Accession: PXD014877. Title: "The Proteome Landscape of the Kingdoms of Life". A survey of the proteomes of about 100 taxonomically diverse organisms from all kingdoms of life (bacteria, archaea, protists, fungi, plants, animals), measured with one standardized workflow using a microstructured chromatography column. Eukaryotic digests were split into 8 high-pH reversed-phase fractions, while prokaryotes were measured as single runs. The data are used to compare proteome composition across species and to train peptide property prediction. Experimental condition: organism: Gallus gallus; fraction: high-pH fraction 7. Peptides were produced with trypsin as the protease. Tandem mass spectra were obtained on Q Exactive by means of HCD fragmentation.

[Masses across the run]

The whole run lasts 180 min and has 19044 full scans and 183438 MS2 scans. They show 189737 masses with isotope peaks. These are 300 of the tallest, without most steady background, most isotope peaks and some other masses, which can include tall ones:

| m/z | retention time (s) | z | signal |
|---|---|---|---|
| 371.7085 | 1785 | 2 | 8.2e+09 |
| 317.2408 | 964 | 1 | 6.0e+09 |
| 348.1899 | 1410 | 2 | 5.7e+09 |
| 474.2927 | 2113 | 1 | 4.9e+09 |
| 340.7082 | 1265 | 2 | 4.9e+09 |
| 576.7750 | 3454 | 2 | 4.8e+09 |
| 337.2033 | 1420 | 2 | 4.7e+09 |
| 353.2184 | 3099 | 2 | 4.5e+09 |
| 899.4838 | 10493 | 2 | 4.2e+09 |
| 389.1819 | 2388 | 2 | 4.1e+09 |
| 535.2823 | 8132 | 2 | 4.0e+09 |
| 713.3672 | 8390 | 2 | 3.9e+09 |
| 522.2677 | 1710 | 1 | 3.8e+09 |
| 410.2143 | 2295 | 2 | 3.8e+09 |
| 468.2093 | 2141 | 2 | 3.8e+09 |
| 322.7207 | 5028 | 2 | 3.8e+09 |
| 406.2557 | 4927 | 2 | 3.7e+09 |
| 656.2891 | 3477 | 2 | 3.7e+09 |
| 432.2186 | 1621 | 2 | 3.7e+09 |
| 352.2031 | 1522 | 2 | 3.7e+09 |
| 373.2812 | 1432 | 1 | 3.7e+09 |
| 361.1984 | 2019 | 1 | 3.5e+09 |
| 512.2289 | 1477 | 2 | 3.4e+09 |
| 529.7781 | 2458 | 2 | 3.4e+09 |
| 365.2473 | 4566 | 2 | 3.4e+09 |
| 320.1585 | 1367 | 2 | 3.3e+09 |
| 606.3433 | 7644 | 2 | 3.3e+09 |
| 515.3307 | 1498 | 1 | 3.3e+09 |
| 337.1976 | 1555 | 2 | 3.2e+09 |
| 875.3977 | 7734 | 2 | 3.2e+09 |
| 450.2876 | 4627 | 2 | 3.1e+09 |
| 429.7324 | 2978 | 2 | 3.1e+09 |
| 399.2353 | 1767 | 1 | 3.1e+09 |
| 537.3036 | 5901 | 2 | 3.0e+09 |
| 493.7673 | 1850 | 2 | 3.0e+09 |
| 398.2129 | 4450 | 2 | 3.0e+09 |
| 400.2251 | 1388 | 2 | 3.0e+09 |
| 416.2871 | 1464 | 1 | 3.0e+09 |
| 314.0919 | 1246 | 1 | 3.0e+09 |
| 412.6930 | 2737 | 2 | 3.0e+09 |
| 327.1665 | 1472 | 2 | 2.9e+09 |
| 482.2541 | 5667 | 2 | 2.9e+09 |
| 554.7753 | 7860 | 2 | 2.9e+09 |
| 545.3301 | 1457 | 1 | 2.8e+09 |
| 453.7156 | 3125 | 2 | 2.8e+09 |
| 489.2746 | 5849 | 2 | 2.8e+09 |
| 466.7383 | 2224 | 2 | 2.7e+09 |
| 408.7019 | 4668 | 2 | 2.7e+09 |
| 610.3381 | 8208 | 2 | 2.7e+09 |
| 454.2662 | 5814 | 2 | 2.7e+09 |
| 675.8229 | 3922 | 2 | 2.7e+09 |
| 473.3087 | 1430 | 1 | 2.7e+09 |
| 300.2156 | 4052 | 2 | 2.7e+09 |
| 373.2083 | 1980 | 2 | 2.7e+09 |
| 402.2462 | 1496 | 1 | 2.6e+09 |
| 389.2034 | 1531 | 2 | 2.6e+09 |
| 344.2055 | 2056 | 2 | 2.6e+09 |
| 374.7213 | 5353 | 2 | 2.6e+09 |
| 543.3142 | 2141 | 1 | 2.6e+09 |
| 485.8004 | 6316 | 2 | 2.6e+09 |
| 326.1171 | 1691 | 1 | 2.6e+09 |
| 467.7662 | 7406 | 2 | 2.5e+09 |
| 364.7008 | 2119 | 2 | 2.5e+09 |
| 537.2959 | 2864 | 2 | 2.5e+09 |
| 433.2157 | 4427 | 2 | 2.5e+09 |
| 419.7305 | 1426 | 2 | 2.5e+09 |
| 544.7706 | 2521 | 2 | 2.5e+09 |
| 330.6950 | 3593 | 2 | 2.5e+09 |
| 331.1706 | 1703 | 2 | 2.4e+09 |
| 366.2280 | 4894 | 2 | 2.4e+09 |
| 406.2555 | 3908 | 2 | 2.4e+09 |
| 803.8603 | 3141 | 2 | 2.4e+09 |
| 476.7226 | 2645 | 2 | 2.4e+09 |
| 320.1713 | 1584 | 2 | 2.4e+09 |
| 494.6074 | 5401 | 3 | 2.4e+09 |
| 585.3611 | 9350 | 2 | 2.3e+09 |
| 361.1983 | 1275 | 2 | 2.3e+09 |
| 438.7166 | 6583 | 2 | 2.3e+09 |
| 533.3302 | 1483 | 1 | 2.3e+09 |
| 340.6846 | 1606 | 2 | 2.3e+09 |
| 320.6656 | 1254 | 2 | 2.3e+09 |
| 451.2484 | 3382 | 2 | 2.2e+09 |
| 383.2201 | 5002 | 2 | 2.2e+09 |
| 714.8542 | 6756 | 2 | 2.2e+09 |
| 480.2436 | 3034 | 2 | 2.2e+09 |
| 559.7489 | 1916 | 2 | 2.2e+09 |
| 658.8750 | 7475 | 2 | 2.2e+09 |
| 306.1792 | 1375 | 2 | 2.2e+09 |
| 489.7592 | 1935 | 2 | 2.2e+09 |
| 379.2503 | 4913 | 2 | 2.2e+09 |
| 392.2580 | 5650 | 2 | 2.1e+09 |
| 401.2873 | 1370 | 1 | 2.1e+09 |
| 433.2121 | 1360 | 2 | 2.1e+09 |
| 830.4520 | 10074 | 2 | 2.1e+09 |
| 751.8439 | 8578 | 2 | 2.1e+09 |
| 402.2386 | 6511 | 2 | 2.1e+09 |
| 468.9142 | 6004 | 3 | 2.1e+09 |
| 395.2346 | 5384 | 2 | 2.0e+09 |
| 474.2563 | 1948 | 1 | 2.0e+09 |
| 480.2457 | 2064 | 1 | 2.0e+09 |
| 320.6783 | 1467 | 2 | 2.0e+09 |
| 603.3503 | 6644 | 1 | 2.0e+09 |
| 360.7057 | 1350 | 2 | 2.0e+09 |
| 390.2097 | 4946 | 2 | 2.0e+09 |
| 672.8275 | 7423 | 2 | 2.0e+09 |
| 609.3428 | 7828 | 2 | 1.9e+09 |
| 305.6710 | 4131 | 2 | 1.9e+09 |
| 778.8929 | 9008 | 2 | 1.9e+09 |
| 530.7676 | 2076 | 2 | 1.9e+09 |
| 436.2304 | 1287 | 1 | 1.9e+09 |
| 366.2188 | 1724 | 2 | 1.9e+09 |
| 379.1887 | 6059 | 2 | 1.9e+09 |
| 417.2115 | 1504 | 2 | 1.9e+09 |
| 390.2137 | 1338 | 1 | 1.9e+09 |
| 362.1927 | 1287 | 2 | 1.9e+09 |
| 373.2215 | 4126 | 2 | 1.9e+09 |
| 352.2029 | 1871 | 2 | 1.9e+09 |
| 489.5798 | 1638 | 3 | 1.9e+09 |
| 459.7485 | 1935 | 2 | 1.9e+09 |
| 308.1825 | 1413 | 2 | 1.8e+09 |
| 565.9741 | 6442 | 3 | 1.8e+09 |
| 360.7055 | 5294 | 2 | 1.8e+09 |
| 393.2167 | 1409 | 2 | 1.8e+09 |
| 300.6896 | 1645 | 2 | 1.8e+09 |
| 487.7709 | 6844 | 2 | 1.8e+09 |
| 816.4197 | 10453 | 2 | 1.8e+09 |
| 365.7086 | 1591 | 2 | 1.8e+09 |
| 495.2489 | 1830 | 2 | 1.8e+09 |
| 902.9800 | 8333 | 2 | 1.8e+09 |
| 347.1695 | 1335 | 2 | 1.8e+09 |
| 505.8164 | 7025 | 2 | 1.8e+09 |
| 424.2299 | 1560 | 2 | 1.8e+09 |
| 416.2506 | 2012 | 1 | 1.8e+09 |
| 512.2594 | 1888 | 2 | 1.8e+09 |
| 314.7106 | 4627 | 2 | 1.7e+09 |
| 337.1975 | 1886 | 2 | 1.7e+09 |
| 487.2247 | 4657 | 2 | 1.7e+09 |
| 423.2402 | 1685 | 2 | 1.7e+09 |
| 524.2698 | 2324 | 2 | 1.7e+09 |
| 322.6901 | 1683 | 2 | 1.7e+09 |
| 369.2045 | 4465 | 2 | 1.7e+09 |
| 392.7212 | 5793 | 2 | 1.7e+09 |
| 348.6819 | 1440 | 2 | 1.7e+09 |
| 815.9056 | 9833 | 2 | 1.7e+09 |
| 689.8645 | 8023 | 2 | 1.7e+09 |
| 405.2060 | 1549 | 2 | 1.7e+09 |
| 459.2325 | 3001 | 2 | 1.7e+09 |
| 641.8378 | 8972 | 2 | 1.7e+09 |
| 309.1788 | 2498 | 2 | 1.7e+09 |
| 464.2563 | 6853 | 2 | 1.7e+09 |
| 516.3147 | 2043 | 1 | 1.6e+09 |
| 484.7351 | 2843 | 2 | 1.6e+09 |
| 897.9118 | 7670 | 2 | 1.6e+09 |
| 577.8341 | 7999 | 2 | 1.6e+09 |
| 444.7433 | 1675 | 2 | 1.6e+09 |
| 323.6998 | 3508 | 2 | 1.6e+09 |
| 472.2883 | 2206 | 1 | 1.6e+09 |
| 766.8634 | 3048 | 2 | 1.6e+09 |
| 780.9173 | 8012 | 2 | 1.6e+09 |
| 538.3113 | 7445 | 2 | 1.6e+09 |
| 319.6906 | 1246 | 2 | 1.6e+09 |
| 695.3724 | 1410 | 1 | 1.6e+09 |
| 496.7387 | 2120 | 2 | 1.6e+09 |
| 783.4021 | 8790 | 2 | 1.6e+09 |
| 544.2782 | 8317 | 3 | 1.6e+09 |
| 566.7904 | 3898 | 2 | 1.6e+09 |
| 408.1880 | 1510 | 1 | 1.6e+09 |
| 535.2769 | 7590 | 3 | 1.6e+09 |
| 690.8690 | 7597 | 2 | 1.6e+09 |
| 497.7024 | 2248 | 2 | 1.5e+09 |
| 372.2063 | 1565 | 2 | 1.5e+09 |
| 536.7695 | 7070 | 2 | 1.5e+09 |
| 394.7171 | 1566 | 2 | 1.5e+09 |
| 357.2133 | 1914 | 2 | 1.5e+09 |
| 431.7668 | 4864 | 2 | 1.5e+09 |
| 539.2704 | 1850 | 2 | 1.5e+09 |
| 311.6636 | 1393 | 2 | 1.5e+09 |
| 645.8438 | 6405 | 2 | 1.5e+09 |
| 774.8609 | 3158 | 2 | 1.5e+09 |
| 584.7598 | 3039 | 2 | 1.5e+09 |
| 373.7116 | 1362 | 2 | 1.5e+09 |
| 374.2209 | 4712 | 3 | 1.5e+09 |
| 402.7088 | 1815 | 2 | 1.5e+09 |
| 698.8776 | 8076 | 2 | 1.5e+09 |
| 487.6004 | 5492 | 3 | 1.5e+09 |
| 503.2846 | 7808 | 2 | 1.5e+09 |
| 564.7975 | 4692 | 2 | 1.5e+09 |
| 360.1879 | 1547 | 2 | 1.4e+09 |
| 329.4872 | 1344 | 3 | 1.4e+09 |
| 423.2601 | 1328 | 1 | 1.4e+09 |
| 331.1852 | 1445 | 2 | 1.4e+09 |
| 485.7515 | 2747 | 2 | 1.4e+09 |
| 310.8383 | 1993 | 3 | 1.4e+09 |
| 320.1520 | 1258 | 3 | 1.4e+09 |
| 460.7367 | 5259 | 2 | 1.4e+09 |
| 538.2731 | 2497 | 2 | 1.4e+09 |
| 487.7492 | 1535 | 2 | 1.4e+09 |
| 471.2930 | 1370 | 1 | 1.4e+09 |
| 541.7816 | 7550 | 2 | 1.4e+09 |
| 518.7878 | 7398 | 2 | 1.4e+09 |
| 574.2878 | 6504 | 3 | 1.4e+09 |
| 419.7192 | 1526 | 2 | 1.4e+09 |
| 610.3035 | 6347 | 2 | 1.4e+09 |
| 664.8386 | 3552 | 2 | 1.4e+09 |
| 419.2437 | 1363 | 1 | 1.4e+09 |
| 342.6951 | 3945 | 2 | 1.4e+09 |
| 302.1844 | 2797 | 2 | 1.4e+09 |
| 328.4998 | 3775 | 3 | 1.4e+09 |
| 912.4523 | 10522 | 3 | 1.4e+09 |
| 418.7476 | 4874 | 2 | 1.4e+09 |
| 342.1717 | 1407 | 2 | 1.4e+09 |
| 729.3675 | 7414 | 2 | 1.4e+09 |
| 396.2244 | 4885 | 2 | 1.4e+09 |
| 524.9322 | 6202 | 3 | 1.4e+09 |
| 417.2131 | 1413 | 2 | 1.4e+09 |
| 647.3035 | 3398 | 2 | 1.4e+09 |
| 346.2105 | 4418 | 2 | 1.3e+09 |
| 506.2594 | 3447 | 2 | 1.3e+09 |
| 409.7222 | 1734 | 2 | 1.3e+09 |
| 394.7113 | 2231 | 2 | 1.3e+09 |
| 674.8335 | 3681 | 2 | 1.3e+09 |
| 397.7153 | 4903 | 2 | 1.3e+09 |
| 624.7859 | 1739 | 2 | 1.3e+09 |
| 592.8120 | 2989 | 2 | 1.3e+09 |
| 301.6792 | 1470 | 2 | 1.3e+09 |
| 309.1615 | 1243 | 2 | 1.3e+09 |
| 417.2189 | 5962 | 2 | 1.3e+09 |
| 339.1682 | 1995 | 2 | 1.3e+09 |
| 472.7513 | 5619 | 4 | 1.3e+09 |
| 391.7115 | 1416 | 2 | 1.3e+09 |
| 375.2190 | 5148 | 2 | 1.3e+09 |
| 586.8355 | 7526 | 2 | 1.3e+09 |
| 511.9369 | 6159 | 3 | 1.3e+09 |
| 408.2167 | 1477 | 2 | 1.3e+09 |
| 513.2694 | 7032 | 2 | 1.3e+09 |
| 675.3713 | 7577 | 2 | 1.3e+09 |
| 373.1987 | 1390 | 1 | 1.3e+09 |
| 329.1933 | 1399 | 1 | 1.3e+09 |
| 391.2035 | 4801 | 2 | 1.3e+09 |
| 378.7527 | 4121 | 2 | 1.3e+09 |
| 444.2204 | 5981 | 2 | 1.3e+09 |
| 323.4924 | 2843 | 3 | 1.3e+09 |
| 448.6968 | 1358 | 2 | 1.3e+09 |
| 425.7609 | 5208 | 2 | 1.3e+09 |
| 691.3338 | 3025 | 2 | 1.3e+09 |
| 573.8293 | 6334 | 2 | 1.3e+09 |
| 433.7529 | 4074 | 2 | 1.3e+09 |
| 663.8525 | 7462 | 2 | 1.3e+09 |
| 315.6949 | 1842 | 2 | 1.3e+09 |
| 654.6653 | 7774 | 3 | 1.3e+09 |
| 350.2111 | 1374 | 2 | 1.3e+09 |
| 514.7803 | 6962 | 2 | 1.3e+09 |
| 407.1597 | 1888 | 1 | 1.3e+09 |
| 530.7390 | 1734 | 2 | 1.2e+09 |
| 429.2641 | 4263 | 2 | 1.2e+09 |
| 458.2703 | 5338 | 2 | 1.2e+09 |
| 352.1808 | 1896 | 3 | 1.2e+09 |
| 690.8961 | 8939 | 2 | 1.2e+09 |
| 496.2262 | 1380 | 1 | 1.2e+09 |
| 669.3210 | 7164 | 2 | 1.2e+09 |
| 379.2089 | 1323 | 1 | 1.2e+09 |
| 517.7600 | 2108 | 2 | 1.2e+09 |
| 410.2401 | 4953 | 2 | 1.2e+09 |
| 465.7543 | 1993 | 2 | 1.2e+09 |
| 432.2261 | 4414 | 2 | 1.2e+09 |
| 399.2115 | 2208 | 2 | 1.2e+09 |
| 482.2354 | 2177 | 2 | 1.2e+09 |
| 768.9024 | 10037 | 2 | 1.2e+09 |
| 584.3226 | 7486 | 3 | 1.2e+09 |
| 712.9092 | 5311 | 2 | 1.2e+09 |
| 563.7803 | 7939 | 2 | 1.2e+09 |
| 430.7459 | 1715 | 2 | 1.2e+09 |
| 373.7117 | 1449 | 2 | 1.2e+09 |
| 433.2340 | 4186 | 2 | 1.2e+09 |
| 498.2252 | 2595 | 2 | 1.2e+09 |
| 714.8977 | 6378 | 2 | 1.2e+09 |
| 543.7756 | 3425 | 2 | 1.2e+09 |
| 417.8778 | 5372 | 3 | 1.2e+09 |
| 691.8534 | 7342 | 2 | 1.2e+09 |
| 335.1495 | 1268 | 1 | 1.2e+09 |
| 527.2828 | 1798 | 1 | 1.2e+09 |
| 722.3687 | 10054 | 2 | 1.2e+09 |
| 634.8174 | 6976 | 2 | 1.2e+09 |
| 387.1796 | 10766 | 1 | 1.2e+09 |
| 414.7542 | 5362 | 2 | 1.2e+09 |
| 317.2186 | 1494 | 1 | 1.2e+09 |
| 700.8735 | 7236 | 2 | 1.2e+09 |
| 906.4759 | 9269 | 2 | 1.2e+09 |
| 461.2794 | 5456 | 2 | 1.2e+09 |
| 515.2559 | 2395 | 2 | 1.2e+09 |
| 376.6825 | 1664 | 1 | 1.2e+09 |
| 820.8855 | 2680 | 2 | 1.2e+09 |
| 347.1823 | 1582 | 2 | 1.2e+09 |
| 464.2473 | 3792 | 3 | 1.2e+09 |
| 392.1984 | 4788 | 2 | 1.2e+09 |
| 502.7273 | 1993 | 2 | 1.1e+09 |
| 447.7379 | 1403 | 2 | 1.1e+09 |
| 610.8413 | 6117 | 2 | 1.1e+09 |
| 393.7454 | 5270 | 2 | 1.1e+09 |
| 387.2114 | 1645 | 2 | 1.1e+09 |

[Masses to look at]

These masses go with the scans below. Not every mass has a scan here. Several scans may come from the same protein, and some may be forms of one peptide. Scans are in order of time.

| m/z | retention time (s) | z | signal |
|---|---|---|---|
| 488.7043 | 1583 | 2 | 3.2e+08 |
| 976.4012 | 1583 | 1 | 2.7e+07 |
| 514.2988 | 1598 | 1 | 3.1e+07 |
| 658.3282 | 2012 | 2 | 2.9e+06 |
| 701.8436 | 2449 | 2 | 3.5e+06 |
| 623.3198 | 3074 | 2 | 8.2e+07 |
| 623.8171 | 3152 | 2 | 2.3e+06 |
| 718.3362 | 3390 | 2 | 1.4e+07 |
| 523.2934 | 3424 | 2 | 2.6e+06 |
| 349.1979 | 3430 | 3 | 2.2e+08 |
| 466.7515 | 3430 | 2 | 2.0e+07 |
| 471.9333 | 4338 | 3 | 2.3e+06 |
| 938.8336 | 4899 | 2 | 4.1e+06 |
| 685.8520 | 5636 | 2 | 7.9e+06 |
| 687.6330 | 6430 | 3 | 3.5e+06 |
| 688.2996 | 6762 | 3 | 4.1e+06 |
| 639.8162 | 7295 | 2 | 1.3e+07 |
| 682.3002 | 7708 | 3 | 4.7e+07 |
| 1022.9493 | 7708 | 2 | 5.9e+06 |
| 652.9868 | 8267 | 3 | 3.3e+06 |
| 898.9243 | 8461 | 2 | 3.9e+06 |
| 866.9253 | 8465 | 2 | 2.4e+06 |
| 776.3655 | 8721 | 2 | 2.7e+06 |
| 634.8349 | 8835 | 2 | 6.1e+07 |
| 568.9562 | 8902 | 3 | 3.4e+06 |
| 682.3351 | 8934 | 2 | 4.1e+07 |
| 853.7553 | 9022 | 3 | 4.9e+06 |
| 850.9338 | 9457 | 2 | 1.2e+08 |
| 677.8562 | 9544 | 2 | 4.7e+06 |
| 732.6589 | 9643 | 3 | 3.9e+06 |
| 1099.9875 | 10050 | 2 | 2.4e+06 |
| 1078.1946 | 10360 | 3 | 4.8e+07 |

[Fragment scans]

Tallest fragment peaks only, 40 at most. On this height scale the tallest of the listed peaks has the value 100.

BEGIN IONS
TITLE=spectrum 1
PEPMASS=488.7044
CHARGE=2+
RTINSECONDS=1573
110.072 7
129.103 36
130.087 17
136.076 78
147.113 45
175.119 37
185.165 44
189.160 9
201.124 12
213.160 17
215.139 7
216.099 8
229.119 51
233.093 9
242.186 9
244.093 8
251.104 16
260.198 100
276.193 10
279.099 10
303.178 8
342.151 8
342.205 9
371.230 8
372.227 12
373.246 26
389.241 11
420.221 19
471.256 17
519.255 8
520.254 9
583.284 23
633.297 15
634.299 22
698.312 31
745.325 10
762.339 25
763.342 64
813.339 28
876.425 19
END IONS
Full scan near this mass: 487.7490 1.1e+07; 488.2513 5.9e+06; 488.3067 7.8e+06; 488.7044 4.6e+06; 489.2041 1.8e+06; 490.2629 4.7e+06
Fragment assignments:
175.119: y1
420.221: y4
583.284: y5
698.312: y6
813.339: y7
279.099: b2
251.104: a2
136.076: imm Y
Ranking: {"YDDYGSTR": "99%"}

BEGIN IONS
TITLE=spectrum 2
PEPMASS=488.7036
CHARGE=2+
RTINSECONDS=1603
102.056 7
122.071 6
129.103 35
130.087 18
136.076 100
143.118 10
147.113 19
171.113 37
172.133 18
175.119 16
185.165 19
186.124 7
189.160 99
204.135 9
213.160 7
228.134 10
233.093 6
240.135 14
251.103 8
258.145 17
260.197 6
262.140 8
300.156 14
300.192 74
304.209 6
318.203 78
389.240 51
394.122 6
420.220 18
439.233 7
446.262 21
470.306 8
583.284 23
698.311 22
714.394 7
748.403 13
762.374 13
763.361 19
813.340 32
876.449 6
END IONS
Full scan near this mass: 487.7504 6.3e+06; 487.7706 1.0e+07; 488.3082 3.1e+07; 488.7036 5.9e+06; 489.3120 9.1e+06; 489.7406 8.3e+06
Same precursor as scan 1. Recurring here: scan 1's y1, y4, y5, y6 and y7.
Fragment assignments:
175.119: y1
420.220: y4
583.284: y5
698.311: y6
813.340: y7
394.122: b3
251.103: a2
136.076: imm Y
Ranking: {"YDDYGSTR": "99%"}

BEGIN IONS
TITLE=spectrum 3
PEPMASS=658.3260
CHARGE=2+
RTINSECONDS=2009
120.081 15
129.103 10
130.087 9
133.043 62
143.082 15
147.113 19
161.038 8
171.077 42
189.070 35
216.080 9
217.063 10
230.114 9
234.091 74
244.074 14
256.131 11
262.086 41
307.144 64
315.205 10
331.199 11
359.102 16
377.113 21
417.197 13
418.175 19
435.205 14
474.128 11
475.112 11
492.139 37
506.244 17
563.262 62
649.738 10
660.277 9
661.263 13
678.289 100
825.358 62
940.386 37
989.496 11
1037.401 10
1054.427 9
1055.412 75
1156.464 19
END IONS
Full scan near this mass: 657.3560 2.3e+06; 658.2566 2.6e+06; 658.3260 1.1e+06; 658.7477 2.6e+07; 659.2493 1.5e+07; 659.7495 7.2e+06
Fragment assignments: no assignments
Ranking: no reliable match

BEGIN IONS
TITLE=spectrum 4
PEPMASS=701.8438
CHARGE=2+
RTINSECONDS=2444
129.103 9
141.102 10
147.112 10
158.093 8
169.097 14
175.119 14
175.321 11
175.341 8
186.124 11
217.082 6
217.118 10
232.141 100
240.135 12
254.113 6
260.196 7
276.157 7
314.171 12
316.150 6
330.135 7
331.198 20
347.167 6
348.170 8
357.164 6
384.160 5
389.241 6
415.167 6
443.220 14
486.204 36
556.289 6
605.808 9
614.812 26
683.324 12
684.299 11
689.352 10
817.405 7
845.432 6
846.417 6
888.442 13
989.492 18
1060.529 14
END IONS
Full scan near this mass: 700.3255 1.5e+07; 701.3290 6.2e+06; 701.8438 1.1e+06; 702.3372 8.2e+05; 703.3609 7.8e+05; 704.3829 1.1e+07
Fragment assignments:
147.112: y1
331.198: y3
689.352: y7
817.405: y8
888.442: y9
989.492: y10
1060.529: y11
614.812: y13^2
129.103: y1-H2O
217.118: y2-NH3
314.171: y3-NH3
605.808: y13-H2O^2
254.113: b3-H2O
240.135: int(PAA)
Ranking: {"SSPAATAQSAAEPSK": "99%"}

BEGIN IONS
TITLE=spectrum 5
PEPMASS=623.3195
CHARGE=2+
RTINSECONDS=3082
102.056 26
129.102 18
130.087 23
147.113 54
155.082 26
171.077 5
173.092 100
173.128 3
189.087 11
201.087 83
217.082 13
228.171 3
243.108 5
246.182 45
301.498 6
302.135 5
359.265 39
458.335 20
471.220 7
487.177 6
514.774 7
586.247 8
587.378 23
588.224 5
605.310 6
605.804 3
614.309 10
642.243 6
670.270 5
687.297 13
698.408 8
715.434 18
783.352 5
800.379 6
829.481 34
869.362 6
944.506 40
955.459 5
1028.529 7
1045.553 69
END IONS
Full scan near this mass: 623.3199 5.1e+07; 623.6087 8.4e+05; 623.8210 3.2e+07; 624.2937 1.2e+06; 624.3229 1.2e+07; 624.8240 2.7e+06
Fragment assignments:
147.113: y1
246.182: y2
359.265: y3
458.335: y4
587.378: y5
715.434: y6
829.481: y7
944.506: y8
1045.553: y9
201.087: b2
302.135: b3
129.102: y1-H2O
130.087: y1-NH3
228.171: y2-H2O
698.408: y6-NH3
1028.529: y9-NH3
642.243: b6-NH3
869.362: b8-H2O
173.092: a2
189.087: int(TD-CO)
217.082: int(TD)
243.108: int(NQ)
471.220: int(NQEV)
487.177: int(DNQE)
102.056: imm E
Ranking: {"AETDNQEVIVK": "99%"}

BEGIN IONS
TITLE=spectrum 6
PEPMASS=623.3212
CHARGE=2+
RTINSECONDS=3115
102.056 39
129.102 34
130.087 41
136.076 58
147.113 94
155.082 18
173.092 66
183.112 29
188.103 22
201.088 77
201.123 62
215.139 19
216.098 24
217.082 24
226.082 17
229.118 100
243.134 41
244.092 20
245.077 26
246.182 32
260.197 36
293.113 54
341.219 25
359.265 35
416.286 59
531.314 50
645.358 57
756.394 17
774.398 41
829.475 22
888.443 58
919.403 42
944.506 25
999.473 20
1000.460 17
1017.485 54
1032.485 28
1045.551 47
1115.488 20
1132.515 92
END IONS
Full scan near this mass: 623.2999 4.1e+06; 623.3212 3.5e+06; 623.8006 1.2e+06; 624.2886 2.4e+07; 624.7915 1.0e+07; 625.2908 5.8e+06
The same precursor as scan 5. Recurring here: that scan's b2, y1, y2, y3, y7, y8 and y9.
Fragment assignments:
147.113: y1
246.182: y2
359.265: y3
829.475: y7
944.506: y8
1045.551: y9
201.088: b2
1000.460: b9
129.102: y1-H2O
130.087: y1-NH3
173.092: a2
102.056: imm E
Ranking: {"AETDNQEVIVK": "99%"}

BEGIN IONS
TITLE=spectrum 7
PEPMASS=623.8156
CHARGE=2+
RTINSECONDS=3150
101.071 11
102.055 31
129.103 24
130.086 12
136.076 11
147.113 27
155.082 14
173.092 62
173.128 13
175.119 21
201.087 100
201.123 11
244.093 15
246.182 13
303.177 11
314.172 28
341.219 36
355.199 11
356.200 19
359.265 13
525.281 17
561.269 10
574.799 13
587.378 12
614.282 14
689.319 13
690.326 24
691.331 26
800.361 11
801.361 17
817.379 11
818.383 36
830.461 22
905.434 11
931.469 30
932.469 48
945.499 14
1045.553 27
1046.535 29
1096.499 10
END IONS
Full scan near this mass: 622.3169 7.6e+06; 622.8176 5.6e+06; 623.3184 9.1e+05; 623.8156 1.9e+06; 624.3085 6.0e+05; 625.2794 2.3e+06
Compared with scan 6, this peptide measures about 0.99 Da heavier. The peaks in common include that scan's b2, y1, y2 and y3. Shifted by that mass: scan 6's y7 to 830.461, y8 to 945.499, y9 to 1046.535.
Fragment assignments:
147.113: y1
246.182: y2
359.265: y3
587.378: y5
830.461: y7
945.499: y8
1046.535: y9
201.087: b2
129.103: y1-H2O
130.086: y1-NH3
173.092: a2
101.071: imm Q
102.055: imm E
Ranking: {"AETDN[Deamidated]QEVIVK": "60%", "AETDNQ[Deamidated]EVIVK": "25%"}
These differ only in where the modification sits.

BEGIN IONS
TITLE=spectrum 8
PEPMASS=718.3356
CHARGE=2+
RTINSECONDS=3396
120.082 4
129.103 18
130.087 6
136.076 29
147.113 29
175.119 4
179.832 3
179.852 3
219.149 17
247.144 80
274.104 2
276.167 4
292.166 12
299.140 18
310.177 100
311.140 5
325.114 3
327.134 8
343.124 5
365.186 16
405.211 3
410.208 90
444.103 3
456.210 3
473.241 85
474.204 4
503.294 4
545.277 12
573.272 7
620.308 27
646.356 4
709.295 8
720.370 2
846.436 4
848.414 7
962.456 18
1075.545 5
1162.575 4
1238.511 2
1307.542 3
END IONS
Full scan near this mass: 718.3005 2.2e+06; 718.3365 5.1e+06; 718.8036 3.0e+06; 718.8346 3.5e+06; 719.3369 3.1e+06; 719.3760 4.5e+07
Fragment assignments:
175.119: y1
503.294: y5
848.414: y8
962.456: y9
1075.545: y10
1162.575: y11
274.104: b3
573.272: y11-NH3^2
343.124: b4-H2O
456.210: b5-H2O
Ranking: {"DGTSLNESEATGVR": "90%"}

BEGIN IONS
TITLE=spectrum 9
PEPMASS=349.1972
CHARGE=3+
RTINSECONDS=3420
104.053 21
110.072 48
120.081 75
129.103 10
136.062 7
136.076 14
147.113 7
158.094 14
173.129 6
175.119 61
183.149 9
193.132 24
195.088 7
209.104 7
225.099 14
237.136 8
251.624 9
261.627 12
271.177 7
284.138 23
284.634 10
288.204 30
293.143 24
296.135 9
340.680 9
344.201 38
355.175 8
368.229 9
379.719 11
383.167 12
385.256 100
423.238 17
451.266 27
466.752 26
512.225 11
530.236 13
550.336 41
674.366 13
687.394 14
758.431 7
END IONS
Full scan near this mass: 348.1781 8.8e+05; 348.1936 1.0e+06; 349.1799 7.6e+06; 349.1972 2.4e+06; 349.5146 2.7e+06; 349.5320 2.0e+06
Fragment assignments:
175.119: y1
288.204: y2
451.266: y3
550.336: y4
687.394: y5
344.201: y5^2
758.431: y6
379.719: y6^2
423.238: y7^2
466.752: y8^2
158.094: y1-NH3
271.177: y2-NH3
173.129: a2
209.104: int(AH)
237.136: int(HV)
296.135: int(SAH)
383.167: int(SSAH)
110.072: imm H
136.076: imm Y
Ranking: {"LSSAHVYLR": "99%"}

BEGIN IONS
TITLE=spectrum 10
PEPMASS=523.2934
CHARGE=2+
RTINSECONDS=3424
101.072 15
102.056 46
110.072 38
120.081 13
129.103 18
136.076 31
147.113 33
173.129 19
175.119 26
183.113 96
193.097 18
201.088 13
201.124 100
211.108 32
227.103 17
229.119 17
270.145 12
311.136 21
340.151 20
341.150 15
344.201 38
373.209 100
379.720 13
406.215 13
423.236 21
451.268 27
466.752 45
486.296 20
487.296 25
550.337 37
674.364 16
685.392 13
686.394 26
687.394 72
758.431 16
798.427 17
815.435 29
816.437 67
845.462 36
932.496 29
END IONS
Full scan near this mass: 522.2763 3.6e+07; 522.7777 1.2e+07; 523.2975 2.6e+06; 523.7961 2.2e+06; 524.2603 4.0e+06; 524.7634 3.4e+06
Same neutral mass as scan 9, at another charge and at about the same time. Shared peaks include scan 9's y3, y4, y5, y5^2, y6, y6^2, y7^2 and y8^2.
Fragment assignments:
175.119: y1
451.268: y3
550.337: y4
687.394: y5
344.201: y5^2
758.431: y6
379.720: y6^2
845.462: y7
423.236: y7^2
932.496: y8
466.752: y8^2
201.124: b2
183.113: b2-H2O
270.145: b3-H2O
173.129: a2
110.072: imm H
136.076: imm Y
Ranking: {"LSSAHVYLR": "99%"}

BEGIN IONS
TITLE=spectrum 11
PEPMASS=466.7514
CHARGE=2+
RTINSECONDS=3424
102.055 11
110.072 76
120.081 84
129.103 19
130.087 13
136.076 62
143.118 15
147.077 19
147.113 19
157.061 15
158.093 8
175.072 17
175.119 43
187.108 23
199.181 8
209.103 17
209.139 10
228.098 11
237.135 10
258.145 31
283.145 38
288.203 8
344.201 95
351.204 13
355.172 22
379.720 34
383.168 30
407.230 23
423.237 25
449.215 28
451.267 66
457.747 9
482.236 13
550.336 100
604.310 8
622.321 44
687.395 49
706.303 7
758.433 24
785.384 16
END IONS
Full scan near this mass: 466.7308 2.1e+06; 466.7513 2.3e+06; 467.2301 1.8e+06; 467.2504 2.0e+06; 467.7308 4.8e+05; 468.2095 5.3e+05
Relative to scan 9, the neutral mass is about 113.08 Da lighter. The two peak together, so the shorter may have broken off the longer in the ion source. Recurring here: scan 9's y2, y3, y4, y5, y5^2, y6, y6^2 and y7^2.
Fragment assignments:
175.119: y1
288.203: y2
451.267: y3
550.336: y4
687.395: y5
344.201: y5^2
758.433: y6
379.720: y6^2
423.237: y7^2
175.072: b2
383.168: b4
482.236: b5
158.093: y1-NH3
157.061: b2-H2O
228.098: b3-H2O
147.077: a2
355.172: a4
457.747: prec-H2O^2
209.103: int(AH)
209.139: int(HV-CO)
237.135: int(HV)
110.072: imm H
136.076: imm Y
Ranking: {"SSAHVYLR": "99%"}

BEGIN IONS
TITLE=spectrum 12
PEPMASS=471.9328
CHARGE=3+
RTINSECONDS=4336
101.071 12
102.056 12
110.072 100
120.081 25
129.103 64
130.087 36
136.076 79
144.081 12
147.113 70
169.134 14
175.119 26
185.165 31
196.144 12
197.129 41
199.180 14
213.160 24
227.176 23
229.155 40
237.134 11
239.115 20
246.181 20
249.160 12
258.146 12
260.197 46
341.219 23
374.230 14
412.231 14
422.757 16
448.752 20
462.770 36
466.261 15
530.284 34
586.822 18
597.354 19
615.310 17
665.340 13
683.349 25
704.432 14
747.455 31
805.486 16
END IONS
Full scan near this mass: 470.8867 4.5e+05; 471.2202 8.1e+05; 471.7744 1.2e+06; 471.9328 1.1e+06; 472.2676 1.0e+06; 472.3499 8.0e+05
Fragment assignments:
147.113: y1
412.231: y3
597.354: y4
448.752: y7^2
530.284: y8^2
586.822: y9^2
129.103: y1-H2O
130.087: y1-NH3
258.146: y2-NH3
615.310: b5-H2O
101.071: a1
466.261: prec-NH3^3
199.180: int(LL-CO)
227.176: int(LL)
110.072: imm H
136.076: imm Y
Ranking: {"QLLYDAIK[Carbamidomethyl]HQK": "75%", "another sequence or form": "25%"}

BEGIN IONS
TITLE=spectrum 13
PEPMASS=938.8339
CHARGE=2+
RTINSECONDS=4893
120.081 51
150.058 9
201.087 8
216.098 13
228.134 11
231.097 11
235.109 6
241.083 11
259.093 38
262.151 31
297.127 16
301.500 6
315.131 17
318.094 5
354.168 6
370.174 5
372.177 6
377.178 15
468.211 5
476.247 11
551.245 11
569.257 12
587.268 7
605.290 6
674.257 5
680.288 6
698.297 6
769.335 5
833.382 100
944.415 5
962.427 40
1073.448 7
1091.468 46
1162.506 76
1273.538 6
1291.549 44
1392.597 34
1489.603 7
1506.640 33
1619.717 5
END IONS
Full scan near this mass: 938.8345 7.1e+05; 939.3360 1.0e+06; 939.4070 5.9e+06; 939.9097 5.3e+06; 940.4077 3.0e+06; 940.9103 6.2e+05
Fragment assignments:
150.058: y1
297.127: y2
201.087: b2
315.131: b3
120.081: imm F
Ranking: {"AENMSSNQDGNDSDDFM": "80%", "another sequence or form": "20%"}

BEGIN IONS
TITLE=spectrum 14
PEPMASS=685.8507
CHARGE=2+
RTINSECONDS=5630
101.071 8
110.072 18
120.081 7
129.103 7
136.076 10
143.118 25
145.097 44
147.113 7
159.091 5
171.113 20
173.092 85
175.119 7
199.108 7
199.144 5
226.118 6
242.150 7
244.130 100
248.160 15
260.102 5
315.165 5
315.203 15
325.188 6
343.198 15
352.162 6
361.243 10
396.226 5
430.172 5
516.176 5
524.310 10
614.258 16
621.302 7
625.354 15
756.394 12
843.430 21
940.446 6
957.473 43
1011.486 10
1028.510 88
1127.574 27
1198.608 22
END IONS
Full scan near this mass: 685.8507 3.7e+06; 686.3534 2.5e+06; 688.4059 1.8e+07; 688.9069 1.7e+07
Fragment assignments:
147.113: y1
248.160: y2
361.243: y3
524.310: y4
625.354: y5
756.394: y6
843.430: y7
957.473: y8
1028.510: y9
1127.574: y10
1198.608: y11
173.092: b2
244.130: b3
343.198: b4
129.103: y1-H2O
940.446: y8-NH3
1011.486: y9-NH3
226.118: b3-H2O
325.188: b4-H2O
396.226: b5-H2O
145.097: a2
315.203: a4
143.118: int(AV-CO)
171.113: int(AV)
242.150: int(AAV)
136.076: imm Y
Ranking: {"TAAVANSMTYLTK": "99%"}

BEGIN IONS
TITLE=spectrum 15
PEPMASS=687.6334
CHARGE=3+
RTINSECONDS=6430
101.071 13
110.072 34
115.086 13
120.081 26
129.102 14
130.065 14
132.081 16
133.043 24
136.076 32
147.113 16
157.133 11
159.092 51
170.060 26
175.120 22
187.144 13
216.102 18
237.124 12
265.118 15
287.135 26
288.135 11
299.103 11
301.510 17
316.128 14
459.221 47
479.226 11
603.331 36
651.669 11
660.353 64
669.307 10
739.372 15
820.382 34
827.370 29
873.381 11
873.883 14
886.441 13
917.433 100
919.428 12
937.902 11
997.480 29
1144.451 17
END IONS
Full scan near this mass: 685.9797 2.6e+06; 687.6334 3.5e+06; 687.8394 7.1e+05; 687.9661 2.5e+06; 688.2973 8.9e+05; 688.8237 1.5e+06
Fragment assignments:
175.120: y1
603.331: y5
660.353: y6
820.382: y7
917.433: y8
459.221: y8^2
873.381: y15^2
937.902: y16^2
316.128: b2
1144.451: b9
288.135: a2
110.072: imm H
133.043: imm C(cam)
159.092: imm W
873.883: y15^2 iso1
Ranking: {"WEALHAM[Oxidation]EC[Carbamidomethyl]PC[Carbamidomethyl]GPSLMR": "90%"}

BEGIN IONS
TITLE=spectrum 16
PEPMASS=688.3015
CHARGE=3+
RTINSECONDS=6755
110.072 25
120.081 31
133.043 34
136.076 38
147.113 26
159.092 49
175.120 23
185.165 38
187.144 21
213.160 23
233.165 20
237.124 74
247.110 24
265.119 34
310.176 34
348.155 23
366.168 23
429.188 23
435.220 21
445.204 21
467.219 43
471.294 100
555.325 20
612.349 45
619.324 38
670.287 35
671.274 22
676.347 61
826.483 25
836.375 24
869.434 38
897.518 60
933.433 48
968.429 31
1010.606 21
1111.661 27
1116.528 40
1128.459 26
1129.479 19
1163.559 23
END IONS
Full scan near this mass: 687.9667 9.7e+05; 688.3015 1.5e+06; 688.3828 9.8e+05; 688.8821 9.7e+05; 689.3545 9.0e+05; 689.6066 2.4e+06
Fragment assignments:
175.120: y1
619.324: y5
676.347: y6
836.375: y7
933.433: y8
467.219: y8^2
968.429: b8
1128.459: b9
555.325: y5-CH4SO
612.349: y6-CH4SO
869.434: y8-CH4SO
435.220: y8-CH4SO^2
110.072: imm H
133.043: imm C(cam)
159.092: imm W
Ranking: {"WEALHAMEC[Carbamidomethyl]PC[Carbamidomethyl]GPSLM[Oxidation]R picked at isotope +2": "90%"}

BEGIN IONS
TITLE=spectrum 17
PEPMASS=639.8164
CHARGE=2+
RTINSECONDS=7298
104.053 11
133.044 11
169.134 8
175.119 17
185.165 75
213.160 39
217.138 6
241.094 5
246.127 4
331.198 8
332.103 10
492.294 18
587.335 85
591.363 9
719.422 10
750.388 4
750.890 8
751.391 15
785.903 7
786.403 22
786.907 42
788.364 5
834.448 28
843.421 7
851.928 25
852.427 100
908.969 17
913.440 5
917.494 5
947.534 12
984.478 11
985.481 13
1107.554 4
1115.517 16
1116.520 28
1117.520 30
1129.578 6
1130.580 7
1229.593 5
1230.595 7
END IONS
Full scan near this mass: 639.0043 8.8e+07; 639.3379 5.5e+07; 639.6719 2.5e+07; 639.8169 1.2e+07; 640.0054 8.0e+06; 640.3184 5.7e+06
Fragment assignments:
175.119: y1
492.294: y4
591.363: y5
719.422: y6
834.448: y7
947.534: y8
1107.554: y9
332.103: b3
133.044: imm C(cam)
Ranking: {"GNC[Carbamidomethyl]LDQVGLFR": "90%"}

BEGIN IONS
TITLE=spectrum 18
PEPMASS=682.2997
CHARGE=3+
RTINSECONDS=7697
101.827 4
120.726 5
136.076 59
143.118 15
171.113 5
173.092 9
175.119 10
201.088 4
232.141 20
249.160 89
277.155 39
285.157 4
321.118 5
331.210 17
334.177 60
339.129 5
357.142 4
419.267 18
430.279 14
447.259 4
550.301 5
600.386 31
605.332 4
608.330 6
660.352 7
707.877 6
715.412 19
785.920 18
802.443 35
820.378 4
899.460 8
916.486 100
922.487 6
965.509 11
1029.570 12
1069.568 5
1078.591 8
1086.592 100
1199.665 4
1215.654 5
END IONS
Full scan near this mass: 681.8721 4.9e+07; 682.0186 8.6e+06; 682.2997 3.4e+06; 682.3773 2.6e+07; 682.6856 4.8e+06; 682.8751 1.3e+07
Compared with scan 15, the neutral mass is about 16.00 Da lighter. The peaks in common include scan 15's y1, y6 and y7.
Fragment assignments:
175.119: y1
660.352: y6
820.378: y7
Ranking: {"WEALHAMEC[Carbamidomethyl]PC[Carbamidomethyl]GPSLMR": "60%", "another sequence or form": "40%"}
Looks chimeric with: EASSVGVAQHLTNTVFIDR, charge 3, m/z 682.02; its peaks: b2 201.088, y4 550.301, y8 965.509, y9 1078.591, y10 1215.654

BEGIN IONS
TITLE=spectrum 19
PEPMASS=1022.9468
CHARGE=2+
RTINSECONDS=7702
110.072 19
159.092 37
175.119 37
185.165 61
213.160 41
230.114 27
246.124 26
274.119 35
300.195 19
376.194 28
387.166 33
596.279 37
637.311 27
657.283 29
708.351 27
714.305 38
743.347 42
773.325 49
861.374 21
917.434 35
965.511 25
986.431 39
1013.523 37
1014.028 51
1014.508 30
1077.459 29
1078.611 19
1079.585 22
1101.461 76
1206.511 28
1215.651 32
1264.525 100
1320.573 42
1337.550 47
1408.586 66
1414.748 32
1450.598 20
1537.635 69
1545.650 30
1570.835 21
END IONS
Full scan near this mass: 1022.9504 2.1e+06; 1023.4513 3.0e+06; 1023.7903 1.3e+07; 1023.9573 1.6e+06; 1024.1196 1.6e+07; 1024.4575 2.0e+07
Fragment assignments:
175.119: y1
917.434: y8
1077.459: y9
1206.511: y10
1337.550: y11
1408.586: y12
1545.650: y13
773.325: y13^2
387.166: b3
637.311: b5
708.351: b6
861.374: b15-H2O^2
110.072: imm H
159.092: imm W
Ranking: {"WEALHAMEC[Carbamidomethyl]PC[Carbamidomethyl]GPSLMR": "99%"}

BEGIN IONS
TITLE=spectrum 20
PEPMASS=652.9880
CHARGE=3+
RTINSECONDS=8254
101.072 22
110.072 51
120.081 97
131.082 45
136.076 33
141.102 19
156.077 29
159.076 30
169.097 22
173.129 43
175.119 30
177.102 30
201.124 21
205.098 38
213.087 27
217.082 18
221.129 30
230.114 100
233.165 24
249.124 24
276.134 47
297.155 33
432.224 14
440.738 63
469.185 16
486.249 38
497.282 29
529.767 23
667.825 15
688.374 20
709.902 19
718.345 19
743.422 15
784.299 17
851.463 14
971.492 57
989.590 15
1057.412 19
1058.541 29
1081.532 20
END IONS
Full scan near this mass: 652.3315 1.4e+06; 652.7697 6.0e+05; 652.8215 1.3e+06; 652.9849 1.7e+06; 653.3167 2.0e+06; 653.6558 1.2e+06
Fragment assignments:
175.119: y1
432.224: y4
688.374: y6
971.492: y9
486.249: y9^2
529.767: y10^2
667.825: y12^2
718.345: y13^2
205.098: b2
276.134: b3
177.102: a2
120.081: imm F
Ranking: {"GFAFVTFESPADAK[Carbamidomethyl]DAAR": "70%", "another sequence or form": "30%"}

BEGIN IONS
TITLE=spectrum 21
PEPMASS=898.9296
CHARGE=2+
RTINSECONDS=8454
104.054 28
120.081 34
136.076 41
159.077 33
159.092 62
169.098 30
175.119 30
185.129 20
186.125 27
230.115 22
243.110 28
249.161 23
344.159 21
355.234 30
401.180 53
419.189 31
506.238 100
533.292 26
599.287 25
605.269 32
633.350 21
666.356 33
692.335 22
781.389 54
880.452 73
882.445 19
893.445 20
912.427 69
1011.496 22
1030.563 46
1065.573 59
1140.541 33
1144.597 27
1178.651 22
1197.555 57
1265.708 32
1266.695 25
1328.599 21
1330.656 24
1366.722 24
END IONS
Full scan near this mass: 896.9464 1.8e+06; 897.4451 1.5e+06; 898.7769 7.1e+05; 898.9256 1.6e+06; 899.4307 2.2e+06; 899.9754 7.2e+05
Fragment assignments: no assignments
Ranking: no confident match

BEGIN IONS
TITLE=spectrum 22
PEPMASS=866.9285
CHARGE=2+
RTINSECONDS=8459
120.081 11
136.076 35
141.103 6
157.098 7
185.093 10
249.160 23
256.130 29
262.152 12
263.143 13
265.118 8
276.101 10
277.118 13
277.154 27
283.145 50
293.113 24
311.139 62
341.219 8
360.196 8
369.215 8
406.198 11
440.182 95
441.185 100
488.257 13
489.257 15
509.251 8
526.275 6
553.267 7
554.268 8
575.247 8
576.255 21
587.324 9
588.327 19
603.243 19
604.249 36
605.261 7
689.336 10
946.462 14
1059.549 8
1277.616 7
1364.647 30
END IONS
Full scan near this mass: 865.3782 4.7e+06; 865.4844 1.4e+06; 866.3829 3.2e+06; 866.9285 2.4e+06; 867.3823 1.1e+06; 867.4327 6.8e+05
Fragment assignments:
262.152: y2
946.462: y8
1059.549: y9
1277.616: y10
1364.647: y11
185.093: b2
256.130: b3
369.215: b4
157.098: a2
341.219: a4
Ranking: {"SPAISW[Dioxidation]INNLEVDSR": "90%"}

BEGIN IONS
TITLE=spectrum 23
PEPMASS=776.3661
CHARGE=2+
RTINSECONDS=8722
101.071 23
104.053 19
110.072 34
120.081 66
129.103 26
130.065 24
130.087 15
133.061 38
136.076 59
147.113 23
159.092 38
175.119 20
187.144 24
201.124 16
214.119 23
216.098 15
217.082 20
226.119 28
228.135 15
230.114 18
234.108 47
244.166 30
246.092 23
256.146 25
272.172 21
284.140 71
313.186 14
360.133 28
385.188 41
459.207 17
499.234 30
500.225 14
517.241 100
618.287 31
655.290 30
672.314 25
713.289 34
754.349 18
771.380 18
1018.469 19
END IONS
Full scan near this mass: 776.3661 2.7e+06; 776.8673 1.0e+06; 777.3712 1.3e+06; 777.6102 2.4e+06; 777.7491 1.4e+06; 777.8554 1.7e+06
Fragment assignments:
133.061: y1
234.108: y2
517.241: y4
618.287: y5
246.092: b2
360.133: b3
459.207: b4
672.314: b6
771.380: b7
216.098: y2-H2O
217.082: y2-NH3
499.234: y4-H2O
655.290: b6-NH3
754.349: b7-NH3
1018.469: b9-NH3
214.119: int(NV)
256.146: int(PW-CO)
284.140: int(PW)
313.186: int(VNV)
385.188: int(TPW)
104.053: imm M
136.076: imm Y
159.092: imm W
Ranking: {"MNNVNVVYTPWTN": "99%"}

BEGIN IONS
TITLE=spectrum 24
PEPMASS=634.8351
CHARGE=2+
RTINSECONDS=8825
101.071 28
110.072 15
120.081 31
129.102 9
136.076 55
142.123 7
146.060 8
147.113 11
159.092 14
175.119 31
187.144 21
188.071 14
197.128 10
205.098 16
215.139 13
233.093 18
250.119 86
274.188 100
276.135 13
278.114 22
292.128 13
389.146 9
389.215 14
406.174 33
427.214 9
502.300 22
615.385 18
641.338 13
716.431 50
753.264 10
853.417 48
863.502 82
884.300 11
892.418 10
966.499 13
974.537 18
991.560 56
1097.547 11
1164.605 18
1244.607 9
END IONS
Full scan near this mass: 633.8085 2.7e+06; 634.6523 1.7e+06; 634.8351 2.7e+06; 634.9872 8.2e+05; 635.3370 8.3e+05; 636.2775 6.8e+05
Fragment assignments:
175.119: y1
274.188: y2
389.215: y3
502.300: y4
615.385: y5
716.431: y6
863.502: y7
991.560: y8
278.114: b2
406.174: b3
974.537: y8-NH3
389.146: b3-NH3
250.119: a2
187.144: int(TI-CO)
197.128: int(TI-H2O)
215.139: int(TI)
276.135: int(QF)
292.128: int(YQ)
101.071: imm Q
120.081: imm F
136.076: imm Y
Ranking: {"NYQFTILDVR": "99%"}

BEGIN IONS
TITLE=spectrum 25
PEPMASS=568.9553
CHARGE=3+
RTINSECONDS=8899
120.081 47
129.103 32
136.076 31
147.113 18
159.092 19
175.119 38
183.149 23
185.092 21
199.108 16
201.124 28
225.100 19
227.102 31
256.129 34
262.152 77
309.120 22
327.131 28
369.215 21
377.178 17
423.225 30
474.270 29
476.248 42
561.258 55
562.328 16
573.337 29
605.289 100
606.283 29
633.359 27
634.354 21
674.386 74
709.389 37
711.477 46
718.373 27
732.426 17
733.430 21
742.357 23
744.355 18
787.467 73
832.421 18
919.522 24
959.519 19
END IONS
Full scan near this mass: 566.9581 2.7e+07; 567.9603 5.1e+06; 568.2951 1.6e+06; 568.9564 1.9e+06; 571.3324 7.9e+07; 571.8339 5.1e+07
Relative to scan 22, this peptide measures about 28.00 Da lighter. Recurring here: that scan's b2, b3, b4 and y2.
Fragment assignments:
175.119: y1
262.152: y2
377.178: y3
476.248: y4
605.289: y5
718.373: y6
832.421: y7
185.092: b2
256.129: b3
369.215: b4
159.092: imm W
Ranking: {"SPAISW[Trp->Kynurenin]INNLEVDSR": "85%", "another sequence or form": "15%"}

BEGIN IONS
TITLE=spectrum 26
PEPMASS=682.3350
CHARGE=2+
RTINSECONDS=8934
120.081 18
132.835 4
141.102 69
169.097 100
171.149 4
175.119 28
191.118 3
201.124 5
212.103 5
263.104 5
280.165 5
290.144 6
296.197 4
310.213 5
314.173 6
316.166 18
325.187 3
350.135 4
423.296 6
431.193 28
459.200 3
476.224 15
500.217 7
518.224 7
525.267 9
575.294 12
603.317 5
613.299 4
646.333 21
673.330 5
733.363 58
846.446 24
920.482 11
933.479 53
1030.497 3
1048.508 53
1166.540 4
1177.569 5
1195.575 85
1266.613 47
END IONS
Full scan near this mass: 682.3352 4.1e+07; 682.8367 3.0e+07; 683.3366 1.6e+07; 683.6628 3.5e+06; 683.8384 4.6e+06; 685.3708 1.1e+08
Fragment assignments:
175.119: y1
290.144: y2
476.224: y3
575.294: y4
646.333: y5
733.363: y6
846.446: y7
933.479: y8
1048.508: y9
1195.575: y10
1266.613: y11
169.097: b2
316.166: b3
431.193: b4
518.224: b5
459.200: y3-NH3
1030.497: y9-H2O
1177.569: y10-H2O
500.217: b5-H2O
613.299: b6-H2O
141.102: a2
673.330: prec-H2O^2
201.124: int(SL)
263.104: int(FD)
350.135: int(FDS)
120.081: imm F
Ranking: {"PAFDSLSAVWDR": "99%"}

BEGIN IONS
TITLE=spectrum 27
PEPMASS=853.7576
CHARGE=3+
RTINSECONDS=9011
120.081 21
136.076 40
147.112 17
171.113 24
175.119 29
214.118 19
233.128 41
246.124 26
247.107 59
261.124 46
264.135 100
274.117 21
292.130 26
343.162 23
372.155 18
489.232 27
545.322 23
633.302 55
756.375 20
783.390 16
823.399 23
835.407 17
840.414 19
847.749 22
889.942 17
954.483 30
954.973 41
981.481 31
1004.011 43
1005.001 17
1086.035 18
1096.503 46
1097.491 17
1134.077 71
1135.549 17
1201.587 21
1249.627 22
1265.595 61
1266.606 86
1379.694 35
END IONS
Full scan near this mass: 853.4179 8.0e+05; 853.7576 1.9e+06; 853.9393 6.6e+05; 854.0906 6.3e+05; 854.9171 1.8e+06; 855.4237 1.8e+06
Fragment assignments:
147.112: y1
545.322: y4
823.399: y6
981.481: y8
1096.503: y9
1266.606: y11
1379.694: y12
783.390: y14^2
840.414: y15^2
889.942: y16^2
954.483: y17^2
1004.011: y18^2
1134.077: y20^2
292.130: b2
274.117: b2-H2O
372.155: b3-NH3
633.302: b5-H2O
264.135: a2
847.749: prec-NH3^3
171.113: int(LG)
214.118: int(VN)
233.128: int(YP-CO)
261.124: int(YP)
343.162: int(EVN)
489.232: int(PYVE)
136.076: imm Y
Ranking: {"QYPYVEVNSVLGIDSAYDQNRK picked at isotope +1": "99%"}

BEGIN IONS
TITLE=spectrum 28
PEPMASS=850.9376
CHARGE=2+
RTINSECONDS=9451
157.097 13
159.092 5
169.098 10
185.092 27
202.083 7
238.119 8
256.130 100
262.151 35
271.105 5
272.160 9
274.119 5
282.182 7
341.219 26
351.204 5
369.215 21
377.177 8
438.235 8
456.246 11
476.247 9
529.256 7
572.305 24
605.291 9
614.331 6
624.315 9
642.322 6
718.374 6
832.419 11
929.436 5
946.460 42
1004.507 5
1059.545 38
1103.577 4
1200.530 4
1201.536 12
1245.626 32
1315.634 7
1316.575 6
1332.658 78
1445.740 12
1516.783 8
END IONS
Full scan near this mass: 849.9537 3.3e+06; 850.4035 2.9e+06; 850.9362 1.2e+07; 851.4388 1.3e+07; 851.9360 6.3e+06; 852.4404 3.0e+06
Against scan 25, this peptide measures about 3.98 Da lighter. The peaks in common include that scan's b3, b4, y2, y3, y4, y5, y6 and y7.
Fragment assignments:
262.151: y2
377.177: y3
476.247: y4
605.291: y5
718.374: y6
832.419: y7
946.460: y8
1059.545: y9
1245.626: y10
1332.658: y11
1445.740: y12
1516.783: y13
185.092: b2
256.130: b3
369.215: b4
456.246: b5
642.322: b6
929.436: y8-NH3
1315.634: y11-NH3
238.119: b3-H2O
351.204: b4-H2O
438.235: b5-H2O
624.315: b6-H2O
157.097: a2
341.219: a4
614.331: a6
169.098: int(PA)
272.160: int(AIS)
274.119: int(SW)
282.182: int(PAI)
159.092: imm W
Ranking: {"SPAISWINNLEVDSR": "99%"}

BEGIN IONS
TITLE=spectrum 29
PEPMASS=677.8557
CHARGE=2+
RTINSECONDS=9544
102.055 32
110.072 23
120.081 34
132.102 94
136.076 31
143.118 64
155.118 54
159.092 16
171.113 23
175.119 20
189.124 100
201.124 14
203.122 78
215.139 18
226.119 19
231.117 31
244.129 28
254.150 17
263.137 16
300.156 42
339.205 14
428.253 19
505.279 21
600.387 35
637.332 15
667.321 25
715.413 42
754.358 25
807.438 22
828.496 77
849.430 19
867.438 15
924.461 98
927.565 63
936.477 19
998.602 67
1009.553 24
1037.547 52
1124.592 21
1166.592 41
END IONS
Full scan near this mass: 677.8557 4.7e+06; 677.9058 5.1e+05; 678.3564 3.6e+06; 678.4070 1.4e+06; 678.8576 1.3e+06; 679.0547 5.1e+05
Fragment assignments:
132.102: y1
189.124: y2
1124.592: y11
231.117: b2
667.321: b6
754.358: b7
867.438: b8
924.461: b9
1037.547: b10
1166.592: b11
171.113: y2-H2O
300.156: y3-H2O
807.438: y8-H2O
849.430: b8-H2O
203.122: a2
1009.553: a10
201.124: int(SL)
102.055: imm E
110.072: imm H
Ranking: {"VMEGLHSLGIEGL": "99%"}

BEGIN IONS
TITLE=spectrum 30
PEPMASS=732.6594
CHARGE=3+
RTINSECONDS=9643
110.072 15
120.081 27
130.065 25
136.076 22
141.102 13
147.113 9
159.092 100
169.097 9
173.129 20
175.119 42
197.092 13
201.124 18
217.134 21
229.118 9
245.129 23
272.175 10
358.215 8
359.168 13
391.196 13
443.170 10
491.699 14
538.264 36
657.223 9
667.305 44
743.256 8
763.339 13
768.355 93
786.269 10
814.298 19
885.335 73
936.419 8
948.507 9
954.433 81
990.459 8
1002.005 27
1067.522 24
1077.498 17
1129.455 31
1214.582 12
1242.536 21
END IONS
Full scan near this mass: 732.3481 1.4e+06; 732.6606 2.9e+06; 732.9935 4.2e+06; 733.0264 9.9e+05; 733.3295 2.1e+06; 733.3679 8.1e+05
Fragment assignments:
175.119: y1
391.196: y3
538.264: y4
667.305: y5
768.355: y6
954.433: y7
1067.522: y8
1214.582: y9
229.118: b2
743.256: b6
814.298: b7
885.335: b8
443.170: b8^2
491.699: b9^2
1129.455: b10
1242.536: b11
936.419: y7-H2O
201.124: a2
141.102: int(AP-CO)
169.097: int(AP)
217.134: int(PF-CO)
245.129: int(PF)
358.215: int(PFL)
110.072: imm H
120.081: imm F
159.092: imm W
Ranking: {"VEC[Carbamidomethyl]GHC[Carbamidomethyl]AAPFLWTEFTDR": "99%"}

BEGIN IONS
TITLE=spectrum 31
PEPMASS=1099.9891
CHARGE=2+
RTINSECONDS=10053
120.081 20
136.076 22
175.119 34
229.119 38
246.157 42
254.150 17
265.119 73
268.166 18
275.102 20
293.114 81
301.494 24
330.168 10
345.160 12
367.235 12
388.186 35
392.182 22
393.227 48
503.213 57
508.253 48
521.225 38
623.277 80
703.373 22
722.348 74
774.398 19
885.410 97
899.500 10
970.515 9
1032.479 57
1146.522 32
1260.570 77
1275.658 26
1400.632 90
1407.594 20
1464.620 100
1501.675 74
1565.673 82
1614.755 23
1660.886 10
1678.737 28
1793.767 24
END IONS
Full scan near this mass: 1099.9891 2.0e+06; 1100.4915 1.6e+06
Fragment assignments:
175.119: y1
246.157: y2
393.227: y3
508.253: y4
623.277: y5
722.348: y6
885.410: y7
1032.479: y8
1146.522: y9
1260.570: y10
1407.594: y11
1464.620: y12
1565.673: y13
1678.737: y14
1793.767: y15
293.114: b2
521.225: b4
1400.632: y12-CH4SO
1501.675: y13-CH4SO
1614.755: y14-CH4SO
275.102: b2-H2O
388.186: b3-H2O
503.213: b4-H2O
265.119: a2
229.119: int(LD)
330.168: int(DLT)
392.182: int(YLD)
120.081: imm F
136.076: imm Y
Ranking: {"EYLDLTGM[Oxidation]NNFYVDDFAR": "99%"}

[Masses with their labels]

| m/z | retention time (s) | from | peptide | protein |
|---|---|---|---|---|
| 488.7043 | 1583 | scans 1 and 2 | YDDYGSTR | RBMXL1 |
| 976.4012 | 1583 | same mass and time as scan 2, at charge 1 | YDDYGSTR | RBMXL1 |
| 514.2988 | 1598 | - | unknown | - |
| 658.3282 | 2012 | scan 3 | unknown | - |
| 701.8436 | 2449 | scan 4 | SSPAATAQSAAEPSK | HCCS |
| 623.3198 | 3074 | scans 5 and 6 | AETDNQEVIVK | RDH11 |
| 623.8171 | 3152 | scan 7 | AETDN[Deamidated]QEVIVK (site uncertain) | RDH11 |
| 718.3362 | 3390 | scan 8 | DGTSLNESEATGVR | STARD13 |
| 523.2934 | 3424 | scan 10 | LSSAHVYLR | CCDC25 |
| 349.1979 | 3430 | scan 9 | LSSAHVYLR | CCDC25 |
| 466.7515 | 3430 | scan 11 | SSAHVYLR | CCDC25 |
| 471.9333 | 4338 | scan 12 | QLLYDAIK[Carbamidomethyl]HQK (uncertain) | UGGT1, if the peptide is right |
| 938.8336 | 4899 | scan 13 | AENMSSNQDGNDSDDFM (uncertain) | CCDC25, if the peptide is right |
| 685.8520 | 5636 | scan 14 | TAAVANSMTYLTK | UGGT1 |
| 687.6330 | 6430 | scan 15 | WEALHAM[Oxidation]EC[Carbamidomethyl]PC[Carbamidomethyl]GPSLMR | HCCS |
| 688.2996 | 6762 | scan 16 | WEALHAMEC[Carbamidomethyl]PC[Carbamidomethyl]GPSLM[Oxidation]R picked at isotope +2 | HCCS |
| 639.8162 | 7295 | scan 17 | GNC[Carbamidomethyl]LDQVGLFR | STARD13 |
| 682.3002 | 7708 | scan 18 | WEALHAMEC[Carbamidomethyl]PC[Carbamidomethyl]GPSLMR (uncertain) | HCCS, if the peptide is right |
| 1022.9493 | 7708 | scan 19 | WEALHAMEC[Carbamidomethyl]PC[Carbamidomethyl]GPSLMR | HCCS |
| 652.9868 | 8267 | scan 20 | GFAFVTFESPADAK[Carbamidomethyl]DAAR (uncertain) | RBMXL1 (or a close relative), if the peptide is right |
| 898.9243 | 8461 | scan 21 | unknown | - |
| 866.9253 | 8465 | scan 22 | SPAISW[Dioxidation]INNLEVDSR | UGGT1 |
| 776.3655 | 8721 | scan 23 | MNNVNVVYTPWTN | CCDC25 |
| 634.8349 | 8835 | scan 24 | NYQFTILDVR | HCCS |
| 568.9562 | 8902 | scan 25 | SPAISW[Trp->Kynurenin]INNLEVDSR | UGGT1 |
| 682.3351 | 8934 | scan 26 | PAFDSLSAVWDR | HCCS |
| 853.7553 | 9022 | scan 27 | QYPYVEVNSVLGIDSAYDQNRK picked at isotope +1 | UGGT1 |
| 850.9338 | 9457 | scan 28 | SPAISWINNLEVDSR | UGGT1 |
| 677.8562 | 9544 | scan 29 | VMEGLHSLGIEGL | UGGT1 |
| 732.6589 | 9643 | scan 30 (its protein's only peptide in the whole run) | VEC[Carbamidomethyl]GHC[Carbamidomethyl]AAPFLWTEFTDR | PIP4P1 (rests on one peptide) |
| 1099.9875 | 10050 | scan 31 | EYLDLTGM[Oxidation]NNFYVDDFAR | UGGT1 |
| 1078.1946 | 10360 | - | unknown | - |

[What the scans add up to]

- Scans 4, 15, 16, 19, 24 and 26: 4 peptides of Holocytochrome c-type synthase (HCCS, Q5F339). These scans cover residues 6-20, 173-189 and 242-263 of its 273 residues. Scan 18 may belong here too.
- Scans 8 and 17: 2 peptides of StAR-related lipid transfer protein 13 (STARD13, A0A8V0XVV2). These scans cover residues 850-863 and 985-995 of its 1408 residues.
- Scans 9, 10, 11 and 23: 3 peptides of Coiled-coil domain-containing protein 25 (CCDC25, A0A8V0Y040). These scans cover residues 125-133 and 165-177 of its 288 residues. Scan 13 may belong here too.
- Scans 14, 22, 25, 27, 28, 29 and 31: 5 peptides of UDP-glucose ceramide glucosyltransferase-like 1 (UGGT1, A0A8V1A016). These scans cover residues 397-409, 432-446, 573-594, 682-699 and 709-721 of its 1531 residues. Scan 12 may belong here too.